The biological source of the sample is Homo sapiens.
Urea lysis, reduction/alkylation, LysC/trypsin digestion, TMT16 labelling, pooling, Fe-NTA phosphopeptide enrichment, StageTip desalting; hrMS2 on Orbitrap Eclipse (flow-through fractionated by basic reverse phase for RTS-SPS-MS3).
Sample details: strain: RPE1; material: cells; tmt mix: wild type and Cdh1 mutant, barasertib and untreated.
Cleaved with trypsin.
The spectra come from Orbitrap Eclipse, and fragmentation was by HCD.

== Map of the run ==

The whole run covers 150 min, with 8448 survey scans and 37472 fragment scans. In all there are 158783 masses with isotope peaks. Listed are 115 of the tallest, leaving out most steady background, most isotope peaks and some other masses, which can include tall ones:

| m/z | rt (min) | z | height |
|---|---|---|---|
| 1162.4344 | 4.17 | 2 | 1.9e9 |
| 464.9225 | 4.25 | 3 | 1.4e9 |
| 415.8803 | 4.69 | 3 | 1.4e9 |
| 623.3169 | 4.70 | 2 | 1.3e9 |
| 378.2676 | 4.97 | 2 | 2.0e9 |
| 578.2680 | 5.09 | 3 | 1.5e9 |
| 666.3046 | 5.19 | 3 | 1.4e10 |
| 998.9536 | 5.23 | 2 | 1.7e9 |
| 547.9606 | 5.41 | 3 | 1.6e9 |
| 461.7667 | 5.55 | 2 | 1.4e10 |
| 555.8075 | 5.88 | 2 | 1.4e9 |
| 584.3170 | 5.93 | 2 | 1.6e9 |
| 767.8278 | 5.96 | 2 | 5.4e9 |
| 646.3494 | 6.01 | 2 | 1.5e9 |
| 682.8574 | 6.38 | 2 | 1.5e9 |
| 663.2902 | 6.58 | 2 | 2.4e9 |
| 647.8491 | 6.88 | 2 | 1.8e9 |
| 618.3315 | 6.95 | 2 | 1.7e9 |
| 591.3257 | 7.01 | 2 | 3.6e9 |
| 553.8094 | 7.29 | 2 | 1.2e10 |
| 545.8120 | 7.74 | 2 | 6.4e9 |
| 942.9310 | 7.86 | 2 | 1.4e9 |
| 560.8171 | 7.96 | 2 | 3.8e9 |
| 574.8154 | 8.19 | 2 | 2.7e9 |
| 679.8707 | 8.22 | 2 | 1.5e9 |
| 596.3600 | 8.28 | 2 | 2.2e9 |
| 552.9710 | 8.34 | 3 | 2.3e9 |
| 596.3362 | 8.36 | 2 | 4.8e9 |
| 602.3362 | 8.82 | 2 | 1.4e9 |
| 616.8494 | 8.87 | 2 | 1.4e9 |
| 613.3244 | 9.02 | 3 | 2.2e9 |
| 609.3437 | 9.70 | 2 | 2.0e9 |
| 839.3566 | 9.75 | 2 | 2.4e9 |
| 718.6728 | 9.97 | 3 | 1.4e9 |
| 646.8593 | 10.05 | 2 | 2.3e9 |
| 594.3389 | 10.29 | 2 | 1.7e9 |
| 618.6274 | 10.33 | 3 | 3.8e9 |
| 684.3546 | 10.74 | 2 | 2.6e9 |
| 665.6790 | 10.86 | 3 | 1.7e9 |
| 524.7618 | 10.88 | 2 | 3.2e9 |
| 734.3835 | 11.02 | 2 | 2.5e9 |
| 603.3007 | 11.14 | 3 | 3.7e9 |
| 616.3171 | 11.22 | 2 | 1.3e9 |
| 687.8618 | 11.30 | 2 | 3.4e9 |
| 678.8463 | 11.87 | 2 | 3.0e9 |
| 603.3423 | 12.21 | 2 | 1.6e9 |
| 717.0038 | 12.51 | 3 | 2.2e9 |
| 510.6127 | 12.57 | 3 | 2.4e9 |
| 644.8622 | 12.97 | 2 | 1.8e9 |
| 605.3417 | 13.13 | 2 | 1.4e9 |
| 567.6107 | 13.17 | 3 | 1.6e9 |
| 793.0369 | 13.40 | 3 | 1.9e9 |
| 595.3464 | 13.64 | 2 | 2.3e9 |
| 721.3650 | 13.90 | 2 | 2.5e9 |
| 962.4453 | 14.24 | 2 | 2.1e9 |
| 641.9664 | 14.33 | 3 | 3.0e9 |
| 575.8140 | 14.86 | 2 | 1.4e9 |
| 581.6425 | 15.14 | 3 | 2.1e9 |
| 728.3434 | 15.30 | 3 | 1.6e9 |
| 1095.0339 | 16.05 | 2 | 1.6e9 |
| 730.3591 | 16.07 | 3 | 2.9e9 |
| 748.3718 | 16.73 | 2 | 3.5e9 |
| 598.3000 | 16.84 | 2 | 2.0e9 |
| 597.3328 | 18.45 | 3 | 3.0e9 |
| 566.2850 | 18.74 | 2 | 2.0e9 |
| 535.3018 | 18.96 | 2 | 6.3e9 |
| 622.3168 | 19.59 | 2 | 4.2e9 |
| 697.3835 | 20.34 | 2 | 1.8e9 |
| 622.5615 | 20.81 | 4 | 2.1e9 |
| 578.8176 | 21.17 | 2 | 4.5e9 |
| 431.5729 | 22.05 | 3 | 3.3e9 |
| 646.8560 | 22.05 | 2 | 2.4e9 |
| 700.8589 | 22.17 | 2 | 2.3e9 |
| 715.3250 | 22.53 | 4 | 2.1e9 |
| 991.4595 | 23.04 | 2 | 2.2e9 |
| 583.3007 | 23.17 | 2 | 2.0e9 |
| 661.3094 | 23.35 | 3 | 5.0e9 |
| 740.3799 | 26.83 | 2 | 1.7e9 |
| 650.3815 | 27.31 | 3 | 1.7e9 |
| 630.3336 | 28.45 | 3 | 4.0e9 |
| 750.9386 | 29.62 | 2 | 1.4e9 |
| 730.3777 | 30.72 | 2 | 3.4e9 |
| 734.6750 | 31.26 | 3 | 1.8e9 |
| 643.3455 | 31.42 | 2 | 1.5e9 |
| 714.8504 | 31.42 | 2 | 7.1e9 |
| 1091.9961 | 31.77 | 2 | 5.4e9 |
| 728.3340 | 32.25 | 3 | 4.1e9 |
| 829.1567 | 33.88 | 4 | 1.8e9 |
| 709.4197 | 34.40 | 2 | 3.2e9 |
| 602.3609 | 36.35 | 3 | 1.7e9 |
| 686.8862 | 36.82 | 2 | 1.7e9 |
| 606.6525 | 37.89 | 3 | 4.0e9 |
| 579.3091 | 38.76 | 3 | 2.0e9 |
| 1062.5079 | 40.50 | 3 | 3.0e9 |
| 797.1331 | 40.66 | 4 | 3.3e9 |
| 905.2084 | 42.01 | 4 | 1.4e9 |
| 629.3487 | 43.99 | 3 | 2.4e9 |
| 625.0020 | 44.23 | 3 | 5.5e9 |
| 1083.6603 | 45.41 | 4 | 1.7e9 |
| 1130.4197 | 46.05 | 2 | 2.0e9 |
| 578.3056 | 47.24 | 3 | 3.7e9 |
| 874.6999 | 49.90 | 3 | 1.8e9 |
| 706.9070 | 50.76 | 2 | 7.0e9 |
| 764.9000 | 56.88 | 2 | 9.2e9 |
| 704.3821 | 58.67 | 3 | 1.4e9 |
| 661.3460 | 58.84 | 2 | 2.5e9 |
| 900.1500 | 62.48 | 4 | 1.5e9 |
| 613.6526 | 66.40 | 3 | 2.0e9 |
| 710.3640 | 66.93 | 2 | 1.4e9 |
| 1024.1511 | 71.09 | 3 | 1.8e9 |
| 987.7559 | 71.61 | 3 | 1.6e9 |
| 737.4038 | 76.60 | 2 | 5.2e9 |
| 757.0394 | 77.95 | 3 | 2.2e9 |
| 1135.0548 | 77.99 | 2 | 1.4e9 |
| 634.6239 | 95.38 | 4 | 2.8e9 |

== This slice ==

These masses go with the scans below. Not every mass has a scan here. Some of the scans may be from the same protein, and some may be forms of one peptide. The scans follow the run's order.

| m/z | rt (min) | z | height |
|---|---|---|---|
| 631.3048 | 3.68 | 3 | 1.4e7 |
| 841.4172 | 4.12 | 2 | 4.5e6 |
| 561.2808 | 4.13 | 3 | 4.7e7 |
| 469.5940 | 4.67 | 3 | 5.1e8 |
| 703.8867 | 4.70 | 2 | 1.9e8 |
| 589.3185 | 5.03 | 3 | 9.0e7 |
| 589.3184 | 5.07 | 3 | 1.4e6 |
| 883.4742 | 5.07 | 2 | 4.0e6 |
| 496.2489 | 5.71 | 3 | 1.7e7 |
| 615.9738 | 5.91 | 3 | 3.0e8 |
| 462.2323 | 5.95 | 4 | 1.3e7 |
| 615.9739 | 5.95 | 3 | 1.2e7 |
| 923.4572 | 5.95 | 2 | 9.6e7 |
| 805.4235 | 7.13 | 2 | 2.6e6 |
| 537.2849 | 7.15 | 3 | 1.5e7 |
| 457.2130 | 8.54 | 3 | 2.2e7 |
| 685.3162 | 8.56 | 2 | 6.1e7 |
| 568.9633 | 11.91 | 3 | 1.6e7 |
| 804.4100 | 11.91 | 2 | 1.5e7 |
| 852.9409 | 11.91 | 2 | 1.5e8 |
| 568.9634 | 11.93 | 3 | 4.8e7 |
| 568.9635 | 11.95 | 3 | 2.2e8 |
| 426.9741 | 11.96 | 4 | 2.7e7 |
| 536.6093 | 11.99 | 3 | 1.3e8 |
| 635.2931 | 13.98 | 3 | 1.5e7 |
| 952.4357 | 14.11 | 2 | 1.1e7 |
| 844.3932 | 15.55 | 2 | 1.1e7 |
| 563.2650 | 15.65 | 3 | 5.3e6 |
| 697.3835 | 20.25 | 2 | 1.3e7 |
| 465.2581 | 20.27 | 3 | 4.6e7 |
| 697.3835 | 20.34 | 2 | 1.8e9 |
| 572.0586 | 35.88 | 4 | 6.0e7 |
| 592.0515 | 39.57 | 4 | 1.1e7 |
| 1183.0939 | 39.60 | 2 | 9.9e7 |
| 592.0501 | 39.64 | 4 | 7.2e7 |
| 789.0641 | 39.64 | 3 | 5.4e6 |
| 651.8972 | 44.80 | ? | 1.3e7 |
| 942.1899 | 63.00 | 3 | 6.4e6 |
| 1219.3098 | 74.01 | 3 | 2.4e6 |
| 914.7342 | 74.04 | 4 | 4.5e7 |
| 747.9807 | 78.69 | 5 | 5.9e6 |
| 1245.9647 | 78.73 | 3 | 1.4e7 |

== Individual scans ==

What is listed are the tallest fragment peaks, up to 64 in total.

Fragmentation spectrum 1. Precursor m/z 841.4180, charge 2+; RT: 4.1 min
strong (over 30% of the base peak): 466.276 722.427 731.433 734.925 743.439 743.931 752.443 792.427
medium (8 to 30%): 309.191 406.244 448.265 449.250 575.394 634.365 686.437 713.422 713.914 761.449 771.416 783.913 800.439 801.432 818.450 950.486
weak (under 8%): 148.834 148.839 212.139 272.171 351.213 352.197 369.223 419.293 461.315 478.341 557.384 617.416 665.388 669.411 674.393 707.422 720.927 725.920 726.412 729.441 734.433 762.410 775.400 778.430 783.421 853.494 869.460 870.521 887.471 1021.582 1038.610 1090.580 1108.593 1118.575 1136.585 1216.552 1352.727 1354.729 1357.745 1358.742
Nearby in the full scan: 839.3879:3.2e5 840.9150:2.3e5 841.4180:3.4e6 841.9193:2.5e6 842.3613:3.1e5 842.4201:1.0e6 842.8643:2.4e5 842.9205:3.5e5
Matched peaks:
y2: 272.171
y3: 369.223
y4: 466.276
y6: 634.365
b1: 461.315
b2: 617.416
b7: 1216.552
y3-H2O: 351.213
y3-NH3: 352.197
y4-H2O: 448.265
y4-NH3: 449.250
y8-H3PO4: 800.439
b3-H3PO4: 686.437
b5-H3PO4: 950.486
b7-H3PO4: 1118.575
precursor-H3PO4^2+: 792.427
Sequence: [+304.2071]-RRS[+79.9663]PS[+79.9663]PAPPPR
Estimated confidence: 99%

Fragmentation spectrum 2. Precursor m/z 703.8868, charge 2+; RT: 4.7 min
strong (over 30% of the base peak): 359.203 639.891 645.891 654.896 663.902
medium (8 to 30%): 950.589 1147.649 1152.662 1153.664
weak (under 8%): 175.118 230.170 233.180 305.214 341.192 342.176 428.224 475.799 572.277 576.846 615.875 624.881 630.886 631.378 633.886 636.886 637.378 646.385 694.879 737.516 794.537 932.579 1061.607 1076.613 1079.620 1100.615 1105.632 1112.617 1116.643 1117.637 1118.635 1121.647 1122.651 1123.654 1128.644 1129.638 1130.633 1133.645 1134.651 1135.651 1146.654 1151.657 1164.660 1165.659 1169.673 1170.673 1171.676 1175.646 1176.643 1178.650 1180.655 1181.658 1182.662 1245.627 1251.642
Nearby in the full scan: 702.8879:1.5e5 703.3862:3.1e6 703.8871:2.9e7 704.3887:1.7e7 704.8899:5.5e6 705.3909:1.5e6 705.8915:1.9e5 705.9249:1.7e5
Matched peaks:
y1: 175.118
y3: 359.203
b1: 737.516
b2: 794.537
y3-H2O: 341.192
y3-NH3: 342.176
y4-H3PO4: 428.224
y6-H3PO4: 572.277
b4-H3PO4: 950.589
b4-H3PO4^2+: 475.799
precursor-H3PO4^2+: 654.896
precursor-H2O^2+: 694.879
whole tag: 305.214
Sequence: [+304.2071]-K[+304.2071]GSS[+79.9663]PSR
Estimated confidence: 98%

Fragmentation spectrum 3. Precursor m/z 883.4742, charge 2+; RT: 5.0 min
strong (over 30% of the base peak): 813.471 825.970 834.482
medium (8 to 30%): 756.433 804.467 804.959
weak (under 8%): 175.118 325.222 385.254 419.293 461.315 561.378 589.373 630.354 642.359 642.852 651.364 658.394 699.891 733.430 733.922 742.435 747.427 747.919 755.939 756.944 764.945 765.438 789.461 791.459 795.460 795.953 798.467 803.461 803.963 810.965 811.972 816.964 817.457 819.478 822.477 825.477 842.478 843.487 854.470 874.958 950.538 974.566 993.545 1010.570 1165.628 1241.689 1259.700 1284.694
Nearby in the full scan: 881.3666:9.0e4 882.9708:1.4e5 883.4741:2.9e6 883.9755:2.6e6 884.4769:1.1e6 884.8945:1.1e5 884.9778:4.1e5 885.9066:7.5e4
Matched peaks:
y1: 175.118
y3: 385.254
y9: 1010.570
b1: 461.315
b2: 589.373
y9-NH3: 993.545
b3-H3PO4: 658.394
b5-H3PO4: 842.478
b9-H3PO4^2+: 642.359
b11-H3PO4^2+: 747.427
a2: 561.378
precursor-H3PO4^2+: 834.482
precursor-NH3^2+: 874.958
Sequence: [+304.2071]-RQS[+79.9663]PSPSTRPIR
Estimated confidence: 98%

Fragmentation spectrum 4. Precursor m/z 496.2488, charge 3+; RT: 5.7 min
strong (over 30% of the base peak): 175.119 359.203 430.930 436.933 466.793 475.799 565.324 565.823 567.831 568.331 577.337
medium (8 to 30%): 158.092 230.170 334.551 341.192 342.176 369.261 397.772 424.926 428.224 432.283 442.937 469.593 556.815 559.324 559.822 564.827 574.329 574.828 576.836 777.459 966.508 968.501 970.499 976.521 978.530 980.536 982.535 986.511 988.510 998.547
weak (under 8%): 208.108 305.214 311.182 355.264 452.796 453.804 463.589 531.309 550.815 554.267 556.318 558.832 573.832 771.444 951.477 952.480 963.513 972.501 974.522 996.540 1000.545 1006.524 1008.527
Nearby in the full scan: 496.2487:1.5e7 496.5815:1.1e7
Matched peaks:
y1: 175.119
y3: 359.203
b1^2+: 369.261
b2^2+: 397.772
y1-NH3: 158.092
y3-H2O: 341.192
y3-NH3: 342.176
y4-H3PO4: 428.224
b3-H3PO4^2+: 432.283
precursor-H3PO4^3+: 463.589
whole tag: 305.214
Sequence: [+304.2071]-K[+304.2071]GS[+79.9663]S[+79.9663]PSR
Estimated confidence: 98%

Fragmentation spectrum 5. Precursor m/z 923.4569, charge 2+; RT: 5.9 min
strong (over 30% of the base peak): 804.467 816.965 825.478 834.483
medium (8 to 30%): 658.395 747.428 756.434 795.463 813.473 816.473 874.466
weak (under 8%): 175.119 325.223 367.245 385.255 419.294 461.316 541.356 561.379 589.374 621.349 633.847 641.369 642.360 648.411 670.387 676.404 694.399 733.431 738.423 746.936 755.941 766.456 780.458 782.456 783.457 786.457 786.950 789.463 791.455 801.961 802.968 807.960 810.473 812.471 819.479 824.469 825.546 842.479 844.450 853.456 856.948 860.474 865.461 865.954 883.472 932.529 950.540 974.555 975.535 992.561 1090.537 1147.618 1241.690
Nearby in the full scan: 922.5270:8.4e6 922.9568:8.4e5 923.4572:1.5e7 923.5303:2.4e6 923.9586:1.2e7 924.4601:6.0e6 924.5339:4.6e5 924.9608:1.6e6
Matched peaks:
y1: 175.119
y3: 385.255
y4: 541.356
y9: 1090.537
b1: 461.316
b2: 589.374
y3-H2O: 367.245
y9-H3PO4: 992.561
b3-H3PO4: 658.395
b5-H3PO4: 842.479
a2: 561.379
precursor-H3PO4^2+: 874.466
Sequence: [+304.2071]-RQS[+79.9663]PSPS[+79.9663]TRPIR
Estimated confidence: 45%
Could also be: [+304.2071]-RQS[+79.9663]PSPST[+79.9663]RPIR (30%); [+304.2071]-RQSPS[+79.9663]PS[+79.9663]TRPIR (5%)
Localization is not certain.

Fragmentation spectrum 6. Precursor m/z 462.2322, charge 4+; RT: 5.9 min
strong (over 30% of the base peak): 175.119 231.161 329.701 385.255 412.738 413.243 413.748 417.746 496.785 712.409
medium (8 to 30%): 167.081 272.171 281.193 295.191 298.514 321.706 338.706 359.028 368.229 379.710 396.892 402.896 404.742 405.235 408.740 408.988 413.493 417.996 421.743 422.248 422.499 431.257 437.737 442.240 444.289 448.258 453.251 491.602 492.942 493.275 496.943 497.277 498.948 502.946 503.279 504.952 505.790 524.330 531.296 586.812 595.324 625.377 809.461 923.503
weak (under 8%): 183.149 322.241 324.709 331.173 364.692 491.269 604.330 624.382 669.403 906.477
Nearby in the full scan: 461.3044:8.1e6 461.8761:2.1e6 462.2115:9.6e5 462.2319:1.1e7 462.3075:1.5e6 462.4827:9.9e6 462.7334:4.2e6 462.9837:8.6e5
Matched peaks:
y1: 175.119
y3: 385.255
y5^2+: 321.706
y7^2+: 413.748
b1^2+: 231.161
b2^2+: 295.191
y3-NH3: 368.229
y4-NH3: 524.330
y5-NH3: 625.377
y6-NH3: 712.409
y7-NH3: 809.461
y7-H2O^2+: 404.742
y7-NH3^2+: 405.235
y8-H3PO4^2+: 448.258
y9-H3PO4^2+: 496.785
b3-H3PO4^2+: 329.701
precursor-H3PO4^4+: 437.737
int. PSTR: 442.240
Sequence: [+304.2071]-RQS[+79.9663]PS[+79.9663]PSTRPIR
Estimated confidence: 98%

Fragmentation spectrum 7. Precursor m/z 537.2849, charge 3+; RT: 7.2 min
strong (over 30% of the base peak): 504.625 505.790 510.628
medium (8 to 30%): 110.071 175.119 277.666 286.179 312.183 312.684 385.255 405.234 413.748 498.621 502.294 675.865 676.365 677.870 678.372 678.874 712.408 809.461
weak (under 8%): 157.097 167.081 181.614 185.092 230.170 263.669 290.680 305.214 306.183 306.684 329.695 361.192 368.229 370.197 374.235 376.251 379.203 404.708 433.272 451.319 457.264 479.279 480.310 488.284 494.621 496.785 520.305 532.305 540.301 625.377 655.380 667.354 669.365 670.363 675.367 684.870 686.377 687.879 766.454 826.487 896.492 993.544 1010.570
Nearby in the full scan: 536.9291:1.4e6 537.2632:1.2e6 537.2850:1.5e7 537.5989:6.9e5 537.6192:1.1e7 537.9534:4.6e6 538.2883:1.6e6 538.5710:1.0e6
Relative to scan 3, the neutral mass is about 156.10 Da lighter. Shared peaks include scan 3's y1, y3 and y9. Shifted by that mass: scan 3's b2 to 433.272 (b1 here).
Matched peaks:
y1: 175.119
y3: 385.255
y7: 826.487
y7^2+: 413.748
y8^2+: 457.264
y9: 1010.570
y9^2+: 505.790
b1: 433.272
y3-NH3: 368.229
y5-NH3: 625.377
y6-NH3: 712.408
y7-NH3: 809.461
y7-NH3^2+: 405.234
y8-NH3: 896.492
y9-NH3: 993.544
y9-H2O^2+: 496.785
y10-H3PO4^2+: 540.301
b2-H3PO4: 502.294
b4-H3PO4: 686.377
precursor-H3PO4^3+: 504.625
int. PS-CO: 157.097
int. PS-H2O: 167.081
int. PS: 185.092
whole tag: 305.214
Sequence: [+304.2071]-QS[+79.9663]PSPSTRPIR
Estimated confidence: 99%

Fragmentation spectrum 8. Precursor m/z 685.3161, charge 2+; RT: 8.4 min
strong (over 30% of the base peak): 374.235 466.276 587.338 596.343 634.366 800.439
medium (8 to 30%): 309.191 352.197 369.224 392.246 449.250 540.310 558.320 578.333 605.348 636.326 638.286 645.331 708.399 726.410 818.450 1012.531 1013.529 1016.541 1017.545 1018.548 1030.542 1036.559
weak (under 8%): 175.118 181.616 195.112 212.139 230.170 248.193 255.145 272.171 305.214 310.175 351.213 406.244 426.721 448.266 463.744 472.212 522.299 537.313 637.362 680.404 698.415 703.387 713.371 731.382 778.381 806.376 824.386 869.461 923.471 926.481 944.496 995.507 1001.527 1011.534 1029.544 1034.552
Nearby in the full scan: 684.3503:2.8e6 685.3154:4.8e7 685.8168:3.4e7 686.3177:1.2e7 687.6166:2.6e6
Compared with scan 1, this peptide measures about 312.20 Da lighter. Shared peaks include scan 1's y2, y3, y4 and y6.
Matched peaks:
y1: 175.118
y2: 272.171
y3: 369.224
y4: 466.276
y5: 537.313
y6: 634.366
b1: 472.212
y2-NH3: 255.145
y3-H2O: 351.213
y3-NH3: 352.197
y4-H2O: 448.266
y4-NH3: 449.250
y7-H3PO4: 703.387
y8-H3PO4: 800.439
b3-H3PO4: 638.286
b5-H3PO4: 806.376
precursor-H3PO4^2+: 636.326
whole tag: 305.214
Sequence: [+304.2071]-S[+79.9663]PS[+79.9663]PAPPPR
Estimated confidence: 99%

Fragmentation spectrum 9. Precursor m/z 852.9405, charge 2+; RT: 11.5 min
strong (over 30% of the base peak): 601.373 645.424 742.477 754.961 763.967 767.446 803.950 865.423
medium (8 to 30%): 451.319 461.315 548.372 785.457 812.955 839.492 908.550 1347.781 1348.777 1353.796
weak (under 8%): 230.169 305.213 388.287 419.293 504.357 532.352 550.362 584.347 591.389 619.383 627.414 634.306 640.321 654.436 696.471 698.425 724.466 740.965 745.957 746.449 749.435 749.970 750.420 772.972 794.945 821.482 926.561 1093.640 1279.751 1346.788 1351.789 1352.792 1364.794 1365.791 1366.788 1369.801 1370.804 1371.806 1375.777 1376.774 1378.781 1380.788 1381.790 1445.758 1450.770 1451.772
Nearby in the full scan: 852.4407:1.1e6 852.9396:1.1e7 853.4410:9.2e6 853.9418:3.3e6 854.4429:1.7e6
Matched peaks:
y1: 451.319
y2: 548.372
y3: 645.424
y4: 742.477
b1: 461.315
b2: 532.352
y3-H2O: 627.414
y4-H2O: 724.466
y6-H3PO4: 908.550
b3-H3PO4: 601.373
b4-H3PO4: 698.425
b5-H3PO4: 865.423
a2: 504.357
precursor-H3PO4^2+: 803.950
whole tag: 305.213
Sequence: [+304.2071]-RAS[+79.9663]PS[+79.9663]PPPK[+304.2071]
Estimated confidence: 99%

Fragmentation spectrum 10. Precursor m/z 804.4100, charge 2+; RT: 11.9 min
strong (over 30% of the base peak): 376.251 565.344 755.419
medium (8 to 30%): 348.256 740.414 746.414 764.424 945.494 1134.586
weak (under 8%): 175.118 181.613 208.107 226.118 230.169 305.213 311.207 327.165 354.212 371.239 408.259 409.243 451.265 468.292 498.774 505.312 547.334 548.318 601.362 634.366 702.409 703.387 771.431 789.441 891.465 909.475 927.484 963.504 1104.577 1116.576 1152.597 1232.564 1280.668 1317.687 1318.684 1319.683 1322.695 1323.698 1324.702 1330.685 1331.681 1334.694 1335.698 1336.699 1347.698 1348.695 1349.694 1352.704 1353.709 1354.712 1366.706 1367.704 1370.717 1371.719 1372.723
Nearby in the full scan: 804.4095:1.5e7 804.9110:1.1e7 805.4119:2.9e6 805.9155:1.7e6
Matched peaks:
y1: 175.118
y3: 371.239
y4: 468.292
y5: 565.344
y11: 1232.564
b1: 376.251
b3: 601.362
b4: 702.409
b5: 789.441
y3-NH3: 354.212
y4-NH3: 451.265
y5-NH3: 548.318
y6-H3PO4: 634.366
y9-H3PO4: 909.475
y11-H3PO4: 1134.586
b5-H2O: 771.431
b7-H3PO4: 945.494
a1: 348.256
precursor-H3PO4^2+: 755.419
int. PQ: 226.118
int. PQT: 327.165
whole tag: 305.213
Sequence: [+304.2071]-APQTSSS[+79.9663]PPPVR
Estimated confidence: 95%

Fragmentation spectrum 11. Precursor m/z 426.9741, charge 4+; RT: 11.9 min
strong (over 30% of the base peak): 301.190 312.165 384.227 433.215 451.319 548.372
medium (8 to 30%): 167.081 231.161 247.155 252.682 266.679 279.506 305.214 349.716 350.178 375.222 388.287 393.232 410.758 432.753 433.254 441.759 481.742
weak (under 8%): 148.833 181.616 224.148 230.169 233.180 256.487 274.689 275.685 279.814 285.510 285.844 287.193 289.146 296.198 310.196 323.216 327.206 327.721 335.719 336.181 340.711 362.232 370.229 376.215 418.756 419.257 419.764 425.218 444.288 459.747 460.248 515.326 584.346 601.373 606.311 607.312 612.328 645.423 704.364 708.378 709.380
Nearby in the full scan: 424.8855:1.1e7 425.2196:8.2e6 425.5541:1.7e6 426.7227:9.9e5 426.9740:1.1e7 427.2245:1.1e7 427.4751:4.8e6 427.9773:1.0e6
The same neutral mass as scan 9, at another charge and at about the same time. Shared peaks include that scan's y1, y2 and y3.
Matched peaks:
y1: 451.319
y2: 548.372
y2^2+: 274.689
y3: 645.423
y3^2+: 323.216
b1^2+: 231.161
b2^2+: 266.679
b3^2+: 350.178
b2-NH3: 515.326
b3-H3PO4: 601.373
b3-H3PO4^2+: 301.190
b4-H3PO4^2+: 349.716
b5-H3PO4^2+: 433.215
b6-H3PO4^2+: 481.742
whole tag: 305.214
Sequence: [+304.2071]-RAS[+79.9663]PS[+79.9663]PPPK[+304.2071]
Estimated confidence: 99%

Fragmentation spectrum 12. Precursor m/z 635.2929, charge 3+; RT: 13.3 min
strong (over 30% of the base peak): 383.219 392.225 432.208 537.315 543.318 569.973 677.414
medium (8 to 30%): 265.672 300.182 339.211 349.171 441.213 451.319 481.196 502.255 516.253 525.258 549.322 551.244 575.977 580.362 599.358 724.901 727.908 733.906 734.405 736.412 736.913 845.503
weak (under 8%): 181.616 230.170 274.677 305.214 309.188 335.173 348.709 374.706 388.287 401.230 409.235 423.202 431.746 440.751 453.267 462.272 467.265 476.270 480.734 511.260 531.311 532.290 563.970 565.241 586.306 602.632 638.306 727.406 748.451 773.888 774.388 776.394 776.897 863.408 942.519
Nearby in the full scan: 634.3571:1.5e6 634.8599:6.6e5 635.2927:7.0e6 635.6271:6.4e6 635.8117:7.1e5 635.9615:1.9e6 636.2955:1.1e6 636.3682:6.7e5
Matched peaks:
y1: 451.319
y2: 580.362
y3: 677.414
y3^2+: 339.211
y4: 748.451
y5: 845.503
b2-H3PO4^2+: 265.672
b3-H3PO4^2+: 349.171
b5-H3PO4^2+: 481.196
b7-H3PO4^2+: 565.241
precursor-H3PO4^3+: 602.632
whole tag: 305.214
Sequence: [+304.2071]-S[+79.9663]RS[+79.9663]PS[+79.9663]PAPEK[+304.2071]
Estimated confidence: 95%

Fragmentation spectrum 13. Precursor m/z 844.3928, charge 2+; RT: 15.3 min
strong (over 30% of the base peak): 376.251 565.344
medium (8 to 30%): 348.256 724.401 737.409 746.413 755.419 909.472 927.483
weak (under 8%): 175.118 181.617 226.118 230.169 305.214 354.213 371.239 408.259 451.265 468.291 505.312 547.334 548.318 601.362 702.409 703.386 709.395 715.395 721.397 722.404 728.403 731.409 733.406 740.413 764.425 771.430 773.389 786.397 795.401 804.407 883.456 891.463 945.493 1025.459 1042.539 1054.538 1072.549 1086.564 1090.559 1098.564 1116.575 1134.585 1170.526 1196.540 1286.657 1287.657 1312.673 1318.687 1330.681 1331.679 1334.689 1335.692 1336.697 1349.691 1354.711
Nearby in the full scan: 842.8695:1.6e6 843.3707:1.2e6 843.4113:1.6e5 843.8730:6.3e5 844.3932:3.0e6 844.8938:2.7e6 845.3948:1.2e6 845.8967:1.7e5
Relative to scan 10, the neutral mass is about 79.97 Da heavier. Shared peaks include that scan's b1, b3, b4, y1, y3, y4 and y5.
Matched peaks:
y1: 175.118
y3: 371.239
y4: 468.291
y5: 565.344
b1: 376.251
b3: 601.362
b4: 702.409
y3-NH3: 354.213
y4-NH3: 451.265
y5-NH3: 548.318
y7-H3PO4: 721.397
b5-H3PO4: 771.430
b7-H3PO4: 1025.459
a1: 348.256
precursor-H3PO4^2+: 795.401
int. PQ: 226.118
whole tag: 305.214
Sequence: [+304.2071]-APQTS[+79.9663]SS[+79.9663]PPPVR
Estimated confidence: 85%
Could also be: [+304.2071]-APQTS[+79.9663]S[+79.9663]SPPPVR (10%)
Localization is not certain.

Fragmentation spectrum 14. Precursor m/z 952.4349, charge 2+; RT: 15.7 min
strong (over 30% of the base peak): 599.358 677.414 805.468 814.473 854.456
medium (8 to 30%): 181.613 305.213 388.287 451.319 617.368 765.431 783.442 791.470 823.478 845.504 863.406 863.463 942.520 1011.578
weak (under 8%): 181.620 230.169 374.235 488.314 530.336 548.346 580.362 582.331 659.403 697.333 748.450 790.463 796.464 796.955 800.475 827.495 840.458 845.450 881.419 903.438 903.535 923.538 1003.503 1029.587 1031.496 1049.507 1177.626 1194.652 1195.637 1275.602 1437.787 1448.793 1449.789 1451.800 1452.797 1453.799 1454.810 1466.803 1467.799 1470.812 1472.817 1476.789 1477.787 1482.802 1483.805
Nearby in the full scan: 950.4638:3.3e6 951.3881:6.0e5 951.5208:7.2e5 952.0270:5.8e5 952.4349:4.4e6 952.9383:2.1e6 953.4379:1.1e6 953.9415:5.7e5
The same neutral mass as scan 12, at another charge, but 2 min later. Recurring here: that scan's y1, y2, y3, y4 and y5.
Matched peaks:
y1: 451.319
y2: 580.362
y3: 677.414
y4: 748.450
y5: 845.504
y3-H2O: 659.403
y5-H2O: 827.495
y7-H3PO4: 1011.578
b2-H3PO4: 530.336
b3-H3PO4: 697.333
precursor-H3PO4^2+: 903.438
whole tag: 305.213
Sequence: [+304.2071]-S[+79.9663]RS[+79.9663]PS[+79.9663]PAPEK[+304.2071]
Estimated confidence: 95%

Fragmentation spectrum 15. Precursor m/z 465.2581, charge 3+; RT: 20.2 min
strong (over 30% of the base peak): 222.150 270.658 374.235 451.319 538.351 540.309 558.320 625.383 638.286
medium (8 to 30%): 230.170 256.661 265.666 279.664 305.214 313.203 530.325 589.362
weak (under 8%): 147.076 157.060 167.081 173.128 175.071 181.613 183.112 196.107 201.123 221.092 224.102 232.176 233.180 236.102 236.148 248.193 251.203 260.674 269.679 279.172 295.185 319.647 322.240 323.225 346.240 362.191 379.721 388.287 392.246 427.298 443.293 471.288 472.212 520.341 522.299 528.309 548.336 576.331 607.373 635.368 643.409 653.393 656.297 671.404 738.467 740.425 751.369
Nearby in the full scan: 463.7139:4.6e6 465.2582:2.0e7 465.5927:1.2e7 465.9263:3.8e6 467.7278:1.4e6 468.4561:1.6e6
Matched peaks:
y1: 451.319
y2: 538.351
y2^2+: 269.679
y3: 625.383
y4: 738.467
b1: 472.212
b3: 656.297
y2-H2O: 520.341
y2-H2O^2+: 260.674
y3-H2O: 607.373
b2-H3PO4: 471.288
b3-H3PO4: 558.320
b3-H2O: 638.286
b4-H3PO4: 671.404
b4-H2O: 751.369
whole tag: 305.214
Sequence: [+304.2071]-S[+79.9663]PSLSSK[+304.2071]
Estimated confidence: 99%

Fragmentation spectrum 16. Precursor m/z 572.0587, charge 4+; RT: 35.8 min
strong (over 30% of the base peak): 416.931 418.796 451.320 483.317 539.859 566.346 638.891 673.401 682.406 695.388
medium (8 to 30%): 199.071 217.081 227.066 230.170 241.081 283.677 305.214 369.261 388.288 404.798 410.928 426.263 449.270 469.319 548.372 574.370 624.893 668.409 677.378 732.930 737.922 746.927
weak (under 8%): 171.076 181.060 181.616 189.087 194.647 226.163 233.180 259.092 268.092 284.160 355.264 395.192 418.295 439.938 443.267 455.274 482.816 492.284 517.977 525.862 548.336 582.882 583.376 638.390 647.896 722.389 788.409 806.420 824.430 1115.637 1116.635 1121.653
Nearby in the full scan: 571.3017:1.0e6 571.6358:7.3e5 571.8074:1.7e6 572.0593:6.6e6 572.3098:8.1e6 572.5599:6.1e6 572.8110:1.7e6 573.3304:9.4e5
Matched peaks:
y1: 451.320
y1^2+: 226.163
y2: 566.346
y2^2+: 283.677
y3: 695.388
y4: 824.430
b1^2+: 369.261
b2^2+: 418.796
b3^2+: 483.317
b4^2+: 539.859
y2-H2O: 548.336
y3-H2O: 677.378
y4-H2O: 806.420
b5-H3PO4^2+: 574.370
b6-H3PO4^2+: 638.891
b7-H3PO4^2+: 682.406
b7-H2O^2+: 722.389
b8-H3PO4^2+: 746.927
int. ES-CO: 189.087
int. ES-H2O: 199.071
int. ES: 217.081
int. EE-H2O: 241.081
int. EE: 259.092
whole tag: 305.214
Sequence: [+304.2071]-K[+304.2071]VELS[+79.9663]ESEEDK[+304.2071]
Estimated confidence: 70%
Could also be: [+304.2071]-K[+304.2071]VELSES[+79.9663]EEDK[+304.2071] (30%)
Localization is not certain.

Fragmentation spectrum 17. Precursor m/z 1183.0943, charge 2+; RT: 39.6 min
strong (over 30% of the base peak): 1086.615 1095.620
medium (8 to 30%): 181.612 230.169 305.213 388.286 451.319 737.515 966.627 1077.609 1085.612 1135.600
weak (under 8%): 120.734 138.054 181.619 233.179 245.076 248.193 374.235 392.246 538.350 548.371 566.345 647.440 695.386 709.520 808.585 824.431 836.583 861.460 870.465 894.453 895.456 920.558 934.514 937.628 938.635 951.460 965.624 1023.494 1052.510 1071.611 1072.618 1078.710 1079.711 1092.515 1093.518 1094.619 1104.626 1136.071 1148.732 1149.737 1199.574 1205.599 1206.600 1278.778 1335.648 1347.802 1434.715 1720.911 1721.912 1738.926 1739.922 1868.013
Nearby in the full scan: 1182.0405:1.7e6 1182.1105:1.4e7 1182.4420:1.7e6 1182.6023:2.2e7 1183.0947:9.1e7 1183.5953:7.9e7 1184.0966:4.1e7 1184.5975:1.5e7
Matched peaks:
y1: 451.319
y2: 566.345
y3: 695.386
y4: 824.431
b1: 737.515
b2: 836.583
b3: 965.624
b4: 1078.710
a1: 709.520
a2: 808.585
a3: 937.628
whole tag: 305.213
Sequence: [+304.2071]-K[+304.2071]VELS[+79.9663]ES[+79.9663]EEDK[+304.2071]
Estimated confidence: 99%

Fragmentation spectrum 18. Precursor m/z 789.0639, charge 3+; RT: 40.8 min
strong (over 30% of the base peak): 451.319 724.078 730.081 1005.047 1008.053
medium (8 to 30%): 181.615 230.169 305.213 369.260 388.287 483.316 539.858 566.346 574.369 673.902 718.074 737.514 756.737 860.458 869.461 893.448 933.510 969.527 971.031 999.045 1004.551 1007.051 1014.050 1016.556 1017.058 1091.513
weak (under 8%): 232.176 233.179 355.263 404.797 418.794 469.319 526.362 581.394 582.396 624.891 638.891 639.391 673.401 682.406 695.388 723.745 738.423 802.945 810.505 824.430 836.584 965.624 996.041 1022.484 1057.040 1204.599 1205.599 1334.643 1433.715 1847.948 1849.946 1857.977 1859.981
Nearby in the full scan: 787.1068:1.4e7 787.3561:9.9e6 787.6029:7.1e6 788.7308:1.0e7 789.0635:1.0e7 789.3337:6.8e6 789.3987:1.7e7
The same neutral mass as scan 17, at another charge. Recurring here: that scan's b1, b2, b3, y1, y2, y3 and y4.
Matched peaks:
y1: 451.319
y2: 566.346
y3: 695.388
y4: 824.430
b1: 737.514
b1^2+: 369.260
b2: 836.584
b2^2+: 418.794
b3: 965.624
b3^2+: 483.316
b4^2+: 539.858
y5-H3PO4: 893.448
y6-H3PO4: 1022.484
b5-H3PO4^2+: 574.369
b6-H3PO4^2+: 638.891
whole tag: 305.213
b6-H3PO4^2+ isotope: 639.391
Sequence: [+304.2071]-K[+304.2071]VELS[+79.9663]ES[+79.9663]EEDK[+304.2071]
Estimated confidence: 99%

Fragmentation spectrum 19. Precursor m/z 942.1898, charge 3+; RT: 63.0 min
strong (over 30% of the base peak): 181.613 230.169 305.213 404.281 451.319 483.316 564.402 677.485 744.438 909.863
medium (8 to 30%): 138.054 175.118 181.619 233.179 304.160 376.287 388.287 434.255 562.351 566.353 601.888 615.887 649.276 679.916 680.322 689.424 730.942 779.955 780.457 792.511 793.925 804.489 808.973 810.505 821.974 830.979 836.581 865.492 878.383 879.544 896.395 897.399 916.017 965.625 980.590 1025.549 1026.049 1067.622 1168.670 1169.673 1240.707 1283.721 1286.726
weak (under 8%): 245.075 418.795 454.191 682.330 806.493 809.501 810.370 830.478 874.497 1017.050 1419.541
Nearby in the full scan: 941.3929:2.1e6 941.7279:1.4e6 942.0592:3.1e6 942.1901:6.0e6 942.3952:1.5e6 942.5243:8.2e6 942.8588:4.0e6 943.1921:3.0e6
Matched peaks:
y1: 451.319
y2: 564.402
y3: 677.485
y4: 792.511
y5: 879.544
y6: 980.590
y7: 1067.622
y8: 1168.670
b1: 404.281
b2: 836.581
b2^2+: 418.795
b3: 965.625
b3^2+: 483.316
b5-H3PO4^2+: 566.353
b6-H3PO4^2+: 615.887
b7-H3PO4^2+: 679.916
b8-H3PO4^2+: 744.438
b9-H3PO4^2+: 779.955
b10-H3PO4^2+: 830.478
b14-H3PO4^2+: 1025.549
a1: 376.287
int. K[+304.2071]E: 562.351
whole tag: 305.213
b9-H3PO4^2+ isotope: 780.457
b10-H3PO4^2+ isotope: 830.979
b14-H3PO4^2+ isotope: 1026.049
y8 isotope: 1169.673
Sequence: [+304.2071]-VK[+304.2071]EPS[+79.9663]VQEATSTSDILK[+304.2071]
Estimated confidence: 99%

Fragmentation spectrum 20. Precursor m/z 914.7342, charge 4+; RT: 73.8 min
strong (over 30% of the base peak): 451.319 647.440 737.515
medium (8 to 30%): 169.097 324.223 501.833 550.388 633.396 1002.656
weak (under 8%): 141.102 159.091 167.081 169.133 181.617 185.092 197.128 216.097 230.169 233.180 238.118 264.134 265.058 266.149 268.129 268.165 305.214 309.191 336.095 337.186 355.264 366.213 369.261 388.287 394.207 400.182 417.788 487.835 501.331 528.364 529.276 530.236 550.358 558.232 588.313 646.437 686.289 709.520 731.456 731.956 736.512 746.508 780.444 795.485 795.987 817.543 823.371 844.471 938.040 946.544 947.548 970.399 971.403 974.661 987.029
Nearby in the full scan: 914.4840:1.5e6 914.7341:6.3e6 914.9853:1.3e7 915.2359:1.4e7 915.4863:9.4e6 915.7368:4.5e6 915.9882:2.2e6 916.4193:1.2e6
Matched peaks:
y1: 451.319
y2: 550.388
y3: 647.440
y3^2+: 324.223
y4: 746.508
y5: 817.543
b1: 737.515
b1^2+: 369.261
b2^2+: 417.788
b4: 1002.656
b4^2+: 501.833
b5^2+: 550.358
b9^2+: 780.444
b10^2+: 844.471
b7-H3PO4^2+: 633.396
b9-H3PO4^2+: 731.456
b10-H3PO4^2+: 795.485
b13-H3PO4^2+: 946.544
b13-NH3^2+: 987.029
a1: 709.520
a4: 974.661
int. PA-CO: 141.102
int. SP-H2O: 167.081
int. PA: 169.097
int. PV-CO: 169.133
int. SP: 185.092
int. PV: 197.128
int. QS: 216.097
int. PS[+79.9663]: 265.058
int. PPA: 266.149
int. PAV: 268.165
int. S[+79.9663]PA: 336.095
int. SQSP: 400.182
int. PPS[+79.9663]PV: 558.232
int. PPS[+79.9663]PVQ: 686.289
imm(W): 159.091
whole tag: 305.214
b10-H3PO4^2+ isotope: 795.987
Sequence: [+304.2071]-K[+304.2071]PPAPPS[+79.9663]PVQSQSPSTNWS[+79.9663]PAVPVK[+304.2071]
Estimated confidence: 70%
Could also be: [+304.2071]-K[+304.2071]PPAPPS[+79.9663]PVQSQS[+79.9663]PSTNWSPAVPVK[+304.2071] (10%); [+304.2071]-K[+304.2071]PPAPPS[+79.9663]PVQSQSPS[+79.9663]TNWSPAVPVK[+304.2071] (5%); [+304.2071]-K[+304.2071]PPAPPS[+79.9663]PVQSQSPST[+79.9663]NWSPAVPVK[+304.2071] (5%)
Localization is not certain.

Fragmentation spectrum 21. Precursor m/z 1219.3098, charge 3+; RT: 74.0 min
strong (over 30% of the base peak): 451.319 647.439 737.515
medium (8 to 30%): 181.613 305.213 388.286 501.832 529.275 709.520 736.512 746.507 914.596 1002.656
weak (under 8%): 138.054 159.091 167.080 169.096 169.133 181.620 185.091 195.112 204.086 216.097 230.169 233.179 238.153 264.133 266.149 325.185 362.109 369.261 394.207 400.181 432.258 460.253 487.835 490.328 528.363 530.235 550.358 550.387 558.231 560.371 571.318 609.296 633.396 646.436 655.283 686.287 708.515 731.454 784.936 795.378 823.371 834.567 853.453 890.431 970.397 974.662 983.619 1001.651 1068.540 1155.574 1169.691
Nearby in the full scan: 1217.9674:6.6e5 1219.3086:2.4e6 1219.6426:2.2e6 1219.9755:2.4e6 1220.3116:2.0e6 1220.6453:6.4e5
Matched peaks:
y1: 451.319
y2: 550.387
y3: 647.439
y4: 746.507
y6: 914.596
b1: 737.515
b1^2+: 369.261
b2: 834.567
b4: 1002.656
b4^2+: 501.832
b5^2+: 550.358
y7-H3PO4: 983.619
y8-H3PO4: 1169.691
y12-H3PO4^2+: 784.936
b7-H3PO4^2+: 633.396
b9-H3PO4^2+: 731.454
a1: 709.520
a4: 974.662
int. SP-H2O: 167.080
int. PA: 169.096
int. SP: 185.091
int. PP: 195.112
int. QS: 216.097
int. PPA: 266.149
int. PVQ: 325.185
int. PPS[+79.9663]: 362.109
int. SQSP: 400.181
int. PPAPP: 460.253
int. PPS[+79.9663]PV: 558.231
int. PPS[+79.9663]PVQ: 686.287
imm(W): 159.091
whole tag: 305.213
Sequence: [+304.2071]-K[+304.2071]PPAPPS[+79.9663]PVQSQSPSTNWS[+79.9663]PAVPVK[+304.2071]
Estimated confidence: 95%

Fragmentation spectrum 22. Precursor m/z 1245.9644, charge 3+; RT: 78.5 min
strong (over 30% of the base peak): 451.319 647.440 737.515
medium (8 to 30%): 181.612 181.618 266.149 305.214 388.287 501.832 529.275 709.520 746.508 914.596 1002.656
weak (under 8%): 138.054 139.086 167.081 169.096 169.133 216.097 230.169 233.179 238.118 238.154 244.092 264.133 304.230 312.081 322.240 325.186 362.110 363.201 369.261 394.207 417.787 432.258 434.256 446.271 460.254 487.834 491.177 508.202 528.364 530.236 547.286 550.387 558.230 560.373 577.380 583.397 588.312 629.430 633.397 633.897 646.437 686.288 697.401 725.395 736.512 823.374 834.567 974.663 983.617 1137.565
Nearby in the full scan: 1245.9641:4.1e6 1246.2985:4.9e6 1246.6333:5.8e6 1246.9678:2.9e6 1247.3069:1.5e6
Matched peaks:
y1: 451.319
y2: 550.387
y3: 647.440
y4: 746.508
y6: 914.596
b1: 737.515
b1^2+: 369.261
b2: 834.567
b2^2+: 417.787
b4: 1002.656
b4^2+: 501.832
y3-H2O: 629.430
y7-H3PO4: 983.617
b7-H3PO4^2+: 633.397
a1: 709.520
a4: 974.663
int. PA: 169.096
int. QS: 216.097
int. PPA: 266.149
int. PVQ: 325.186
int. PPS[+79.9663]: 362.110
int. PPAP: 363.201
int. PPAPP: 460.254
int. PPS[+79.9663]PV: 558.230
int. PPS[+79.9663]PVQ: 686.288
whole tag: 305.214
b7-H3PO4^2+ isotope: 633.897
Sequence: [+304.2071]-K[+304.2071]PPAPPS[+79.9663]PVQSQS[+79.9663]PSTNWS[+79.9663]PAVPVK[+304.2071]
Estimated confidence: 45%
Could also be: [+304.2071]-K[+304.2071]PPAPPS[+79.9663]PVQSQSPS[+79.9663]TNWS[+79.9663]PAVPVK[+304.2071] (10%); [+304.2071]-K[+304.2071]PPAPPS[+79.9663]PVQS[+79.9663]QSPSTNWS[+79.9663]PAVPVK[+304.2071] (10%); [+304.2071]-K[+304.2071]PPAPPS[+79.9663]PVQSQSPST[+79.9663]NWS[+79.9663]PAVPVK[+304.2071] (10%)
Localization is not certain.

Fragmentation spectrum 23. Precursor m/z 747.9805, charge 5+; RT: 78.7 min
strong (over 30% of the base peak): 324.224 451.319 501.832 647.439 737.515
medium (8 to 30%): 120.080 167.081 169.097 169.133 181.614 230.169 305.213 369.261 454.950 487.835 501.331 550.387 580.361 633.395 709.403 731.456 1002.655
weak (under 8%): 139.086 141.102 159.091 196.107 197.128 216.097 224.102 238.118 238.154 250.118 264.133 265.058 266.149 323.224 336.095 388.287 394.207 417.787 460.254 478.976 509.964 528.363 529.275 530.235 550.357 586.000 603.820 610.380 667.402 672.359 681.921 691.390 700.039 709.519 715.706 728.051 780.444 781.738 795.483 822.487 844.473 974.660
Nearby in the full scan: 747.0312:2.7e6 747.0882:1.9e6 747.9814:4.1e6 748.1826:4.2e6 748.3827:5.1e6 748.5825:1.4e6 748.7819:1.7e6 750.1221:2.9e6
Matched peaks:
y1: 451.319
y2: 550.387
y3: 647.439
y3^2+: 324.224
b1: 737.515
b1^2+: 369.261
b2^2+: 417.787
b4: 1002.655
b4^2+: 501.832
b5^2+: 550.357
b9^2+: 780.444
b10^2+: 844.473
b7-H3PO4^2+: 633.395
b8-H3PO4^2+: 681.921
b9-H3PO4^2+: 731.456
b10-H3PO4^2+: 795.483
a1: 709.519
a4: 974.660
int. PA-CO: 141.102
int. PA: 169.097
int. PV-CO: 169.133
int. PV: 197.128
int. QS: 216.097
int. PS[+79.9663]: 265.058
int. PPA: 266.149
int. S[+79.9663]PA: 336.095
int. PPAPP: 460.254
imm(W): 159.091
whole tag: 305.213
Sequence: [+304.2071]-K[+304.2071]PPAPPS[+79.9663]PVQSQS[+79.9663]PSTNWS[+79.9663]PAVPVK[+304.2071]
Estimated confidence: 45%
Could also be: [+304.2071]-K[+304.2071]PPAPPS[+79.9663]PVQSQSPS[+79.9663]TNWS[+79.9663]PAVPVK[+304.2071] (10%); [+304.2071]-K[+304.2071]PPAPPS[+79.9663]PVQSQS[+79.9663]PS[+79.9663]TNWSPAVPVK[+304.2071] (10%); [+304.2071]-K[+304.2071]PPAPPS[+79.9663]PVQS[+79.9663]QS[+79.9663]PSTNWSPAVPVK[+304.2071] (5%)
Localization is not certain.

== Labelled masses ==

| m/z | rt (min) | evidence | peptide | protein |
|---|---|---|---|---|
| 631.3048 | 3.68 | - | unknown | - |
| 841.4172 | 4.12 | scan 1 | [+304.2071]-RRS[+79.9663]PS[+79.9663]PAPPPR | SRRM1 |
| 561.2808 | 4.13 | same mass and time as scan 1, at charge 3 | [+304.2071]-RRS[+79.9663]PS[+79.9663]PAPPPR | SRRM1 |
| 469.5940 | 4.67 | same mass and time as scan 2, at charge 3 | [+304.2071]-K[+304.2071]GSS[+79.9663]PSR | SRRM1 |
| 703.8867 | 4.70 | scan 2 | [+304.2071]-K[+304.2071]GSS[+79.9663]PSR | SRRM1 |
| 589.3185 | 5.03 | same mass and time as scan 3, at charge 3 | [+304.2071]-RQS[+79.9663]PSPSTRPIR | SRRM1 |
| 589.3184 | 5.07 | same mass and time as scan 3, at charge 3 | [+304.2071]-RQS[+79.9663]PSPSTRPIR | SRRM1 |
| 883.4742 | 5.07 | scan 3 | [+304.2071]-RQS[+79.9663]PSPSTRPIR | SRRM1 |
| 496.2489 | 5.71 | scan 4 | [+304.2071]-K[+304.2071]GS[+79.9663]S[+79.9663]PSR | SRRM1 |
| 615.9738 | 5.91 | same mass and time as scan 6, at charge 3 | [+304.2071]-RQS[+79.9663]PS[+79.9663]PSTRPIR | SRRM1 |
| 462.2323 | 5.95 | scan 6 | [+304.2071]-RQS[+79.9663]PS[+79.9663]PSTRPIR | SRRM1 |
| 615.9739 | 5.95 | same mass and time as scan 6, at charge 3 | [+304.2071]-RQS[+79.9663]PS[+79.9663]PSTRPIR | SRRM1 |
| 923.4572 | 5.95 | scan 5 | [+304.2071]-RQS[+79.9663]PSPS[+79.9663]TRPIR (only a guess) | SRRM1, if the peptide is right |
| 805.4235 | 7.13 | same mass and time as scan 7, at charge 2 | [+304.2071]-QS[+79.9663]PSPSTRPIR | SRRM1 |
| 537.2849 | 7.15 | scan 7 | [+304.2071]-QS[+79.9663]PSPSTRPIR | SRRM1 |
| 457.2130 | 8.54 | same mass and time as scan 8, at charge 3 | [+304.2071]-S[+79.9663]PS[+79.9663]PAPPPR | SRRM1 |
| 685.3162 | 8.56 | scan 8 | [+304.2071]-S[+79.9663]PS[+79.9663]PAPPPR | SRRM1 |
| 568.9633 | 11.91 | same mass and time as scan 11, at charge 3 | [+304.2071]-RAS[+79.9663]PS[+79.9663]PPPK[+304.2071] | SRRM1 |
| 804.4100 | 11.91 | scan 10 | [+304.2071]-APQTSSS[+79.9663]PPPVR | SRRM1 |
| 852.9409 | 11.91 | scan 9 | [+304.2071]-RAS[+79.9663]PS[+79.9663]PPPK[+304.2071] | SRRM1 |
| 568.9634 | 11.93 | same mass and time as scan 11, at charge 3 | [+304.2071]-RAS[+79.9663]PS[+79.9663]PPPK[+304.2071] | SRRM1 |
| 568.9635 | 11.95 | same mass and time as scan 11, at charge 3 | [+304.2071]-RAS[+79.9663]PS[+79.9663]PPPK[+304.2071] | SRRM1 |
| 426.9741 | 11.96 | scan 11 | [+304.2071]-RAS[+79.9663]PS[+79.9663]PPPK[+304.2071] | SRRM1 |
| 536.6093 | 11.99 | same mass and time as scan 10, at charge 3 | [+304.2071]-APQTSSS[+79.9663]PPPVR | SRRM1 |
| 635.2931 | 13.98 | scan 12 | [+304.2071]-S[+79.9663]RS[+79.9663]PS[+79.9663]PAPEK[+304.2071] | SRRM1 |
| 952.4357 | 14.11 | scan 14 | [+304.2071]-S[+79.9663]RS[+79.9663]PS[+79.9663]PAPEK[+304.2071] | SRRM1 |
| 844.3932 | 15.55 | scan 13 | [+304.2071]-APQTS[+79.9663]SS[+79.9663]PPPVR (site uncertain) | SRRM1 |
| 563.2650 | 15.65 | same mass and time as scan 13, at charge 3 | [+304.2071]-APQTS[+79.9663]SS[+79.9663]PPPVR (site uncertain) | SRRM1 |
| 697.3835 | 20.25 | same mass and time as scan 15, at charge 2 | [+304.2071]-S[+79.9663]PSLSSK[+304.2071] | SRRM1 (or a close relative) |
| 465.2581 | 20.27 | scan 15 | [+304.2071]-S[+79.9663]PSLSSK[+304.2071] | SRRM1 (or a close relative) |
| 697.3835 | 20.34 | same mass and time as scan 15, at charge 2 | [+304.2071]-S[+79.9663]PSLSSK[+304.2071] | SRRM1 (or a close relative) |
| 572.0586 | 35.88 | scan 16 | [+304.2071]-K[+304.2071]VELS[+79.9663]ESEEDK[+304.2071] (site uncertain) | SRRM1 |
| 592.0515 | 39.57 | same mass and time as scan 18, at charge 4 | [+304.2071]-K[+304.2071]VELS[+79.9663]ES[+79.9663]EEDK[+304.2071] | SRRM1 |
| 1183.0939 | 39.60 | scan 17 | [+304.2071]-K[+304.2071]VELS[+79.9663]ES[+79.9663]EEDK[+304.2071] | SRRM1 |
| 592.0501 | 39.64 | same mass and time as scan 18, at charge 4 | [+304.2071]-K[+304.2071]VELS[+79.9663]ES[+79.9663]EEDK[+304.2071] | SRRM1 |
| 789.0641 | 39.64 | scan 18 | [+304.2071]-K[+304.2071]VELS[+79.9663]ES[+79.9663]EEDK[+304.2071] | SRRM1 |
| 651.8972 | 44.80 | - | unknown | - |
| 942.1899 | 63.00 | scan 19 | [+304.2071]-VK[+304.2071]EPS[+79.9663]VQEATSTSDILK[+304.2071] | SRRM1 |
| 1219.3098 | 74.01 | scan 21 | [+304.2071]-K[+304.2071]PPAPPS[+79.9663]PVQSQSPSTNWS[+79.9663]PAVPVK[+304.2071] | SRRM1 |
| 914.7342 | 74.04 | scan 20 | [+304.2071]-K[+304.2071]PPAPPS[+79.9663]PVQSQSPSTNWS[+79.9663]PAVPVK[+304.2071] (site uncertain) | SRRM1 |
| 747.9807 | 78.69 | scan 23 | [+304.2071]-K[+304.2071]PPAPPS[+79.9663]PVQSQS[+79.9663]PSTNWS[+79.9663]PAVPVK[+304.2071] (only a guess) | SRRM1, if the peptide is right |
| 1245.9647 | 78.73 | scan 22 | [+304.2071]-K[+304.2071]PPAPPS[+79.9663]PVQSQS[+79.9663]PSTNWS[+79.9663]PAVPVK[+304.2071] (only a guess) | SRRM1, if the peptide is right |

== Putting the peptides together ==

- Scans 1, 2, 3, 4, 6, 7, 8, 9, 10, 11, 12, 13, 14, 15, 16, 17, 18, 19, 20 and 21: 12 peptides of Serine/arginine repetitive matrix protein 1 (SRRM1, Q8IYB3). These scans cover residues 207-216, 230-246, 459-469, 558-568, 624-632, 653-659, 662-668, 690-701, 711-722 and 763-787 of its 904 residues. 1 of the peptides could also come from a close relative. Scans 5, 22 and 23 may belong here too.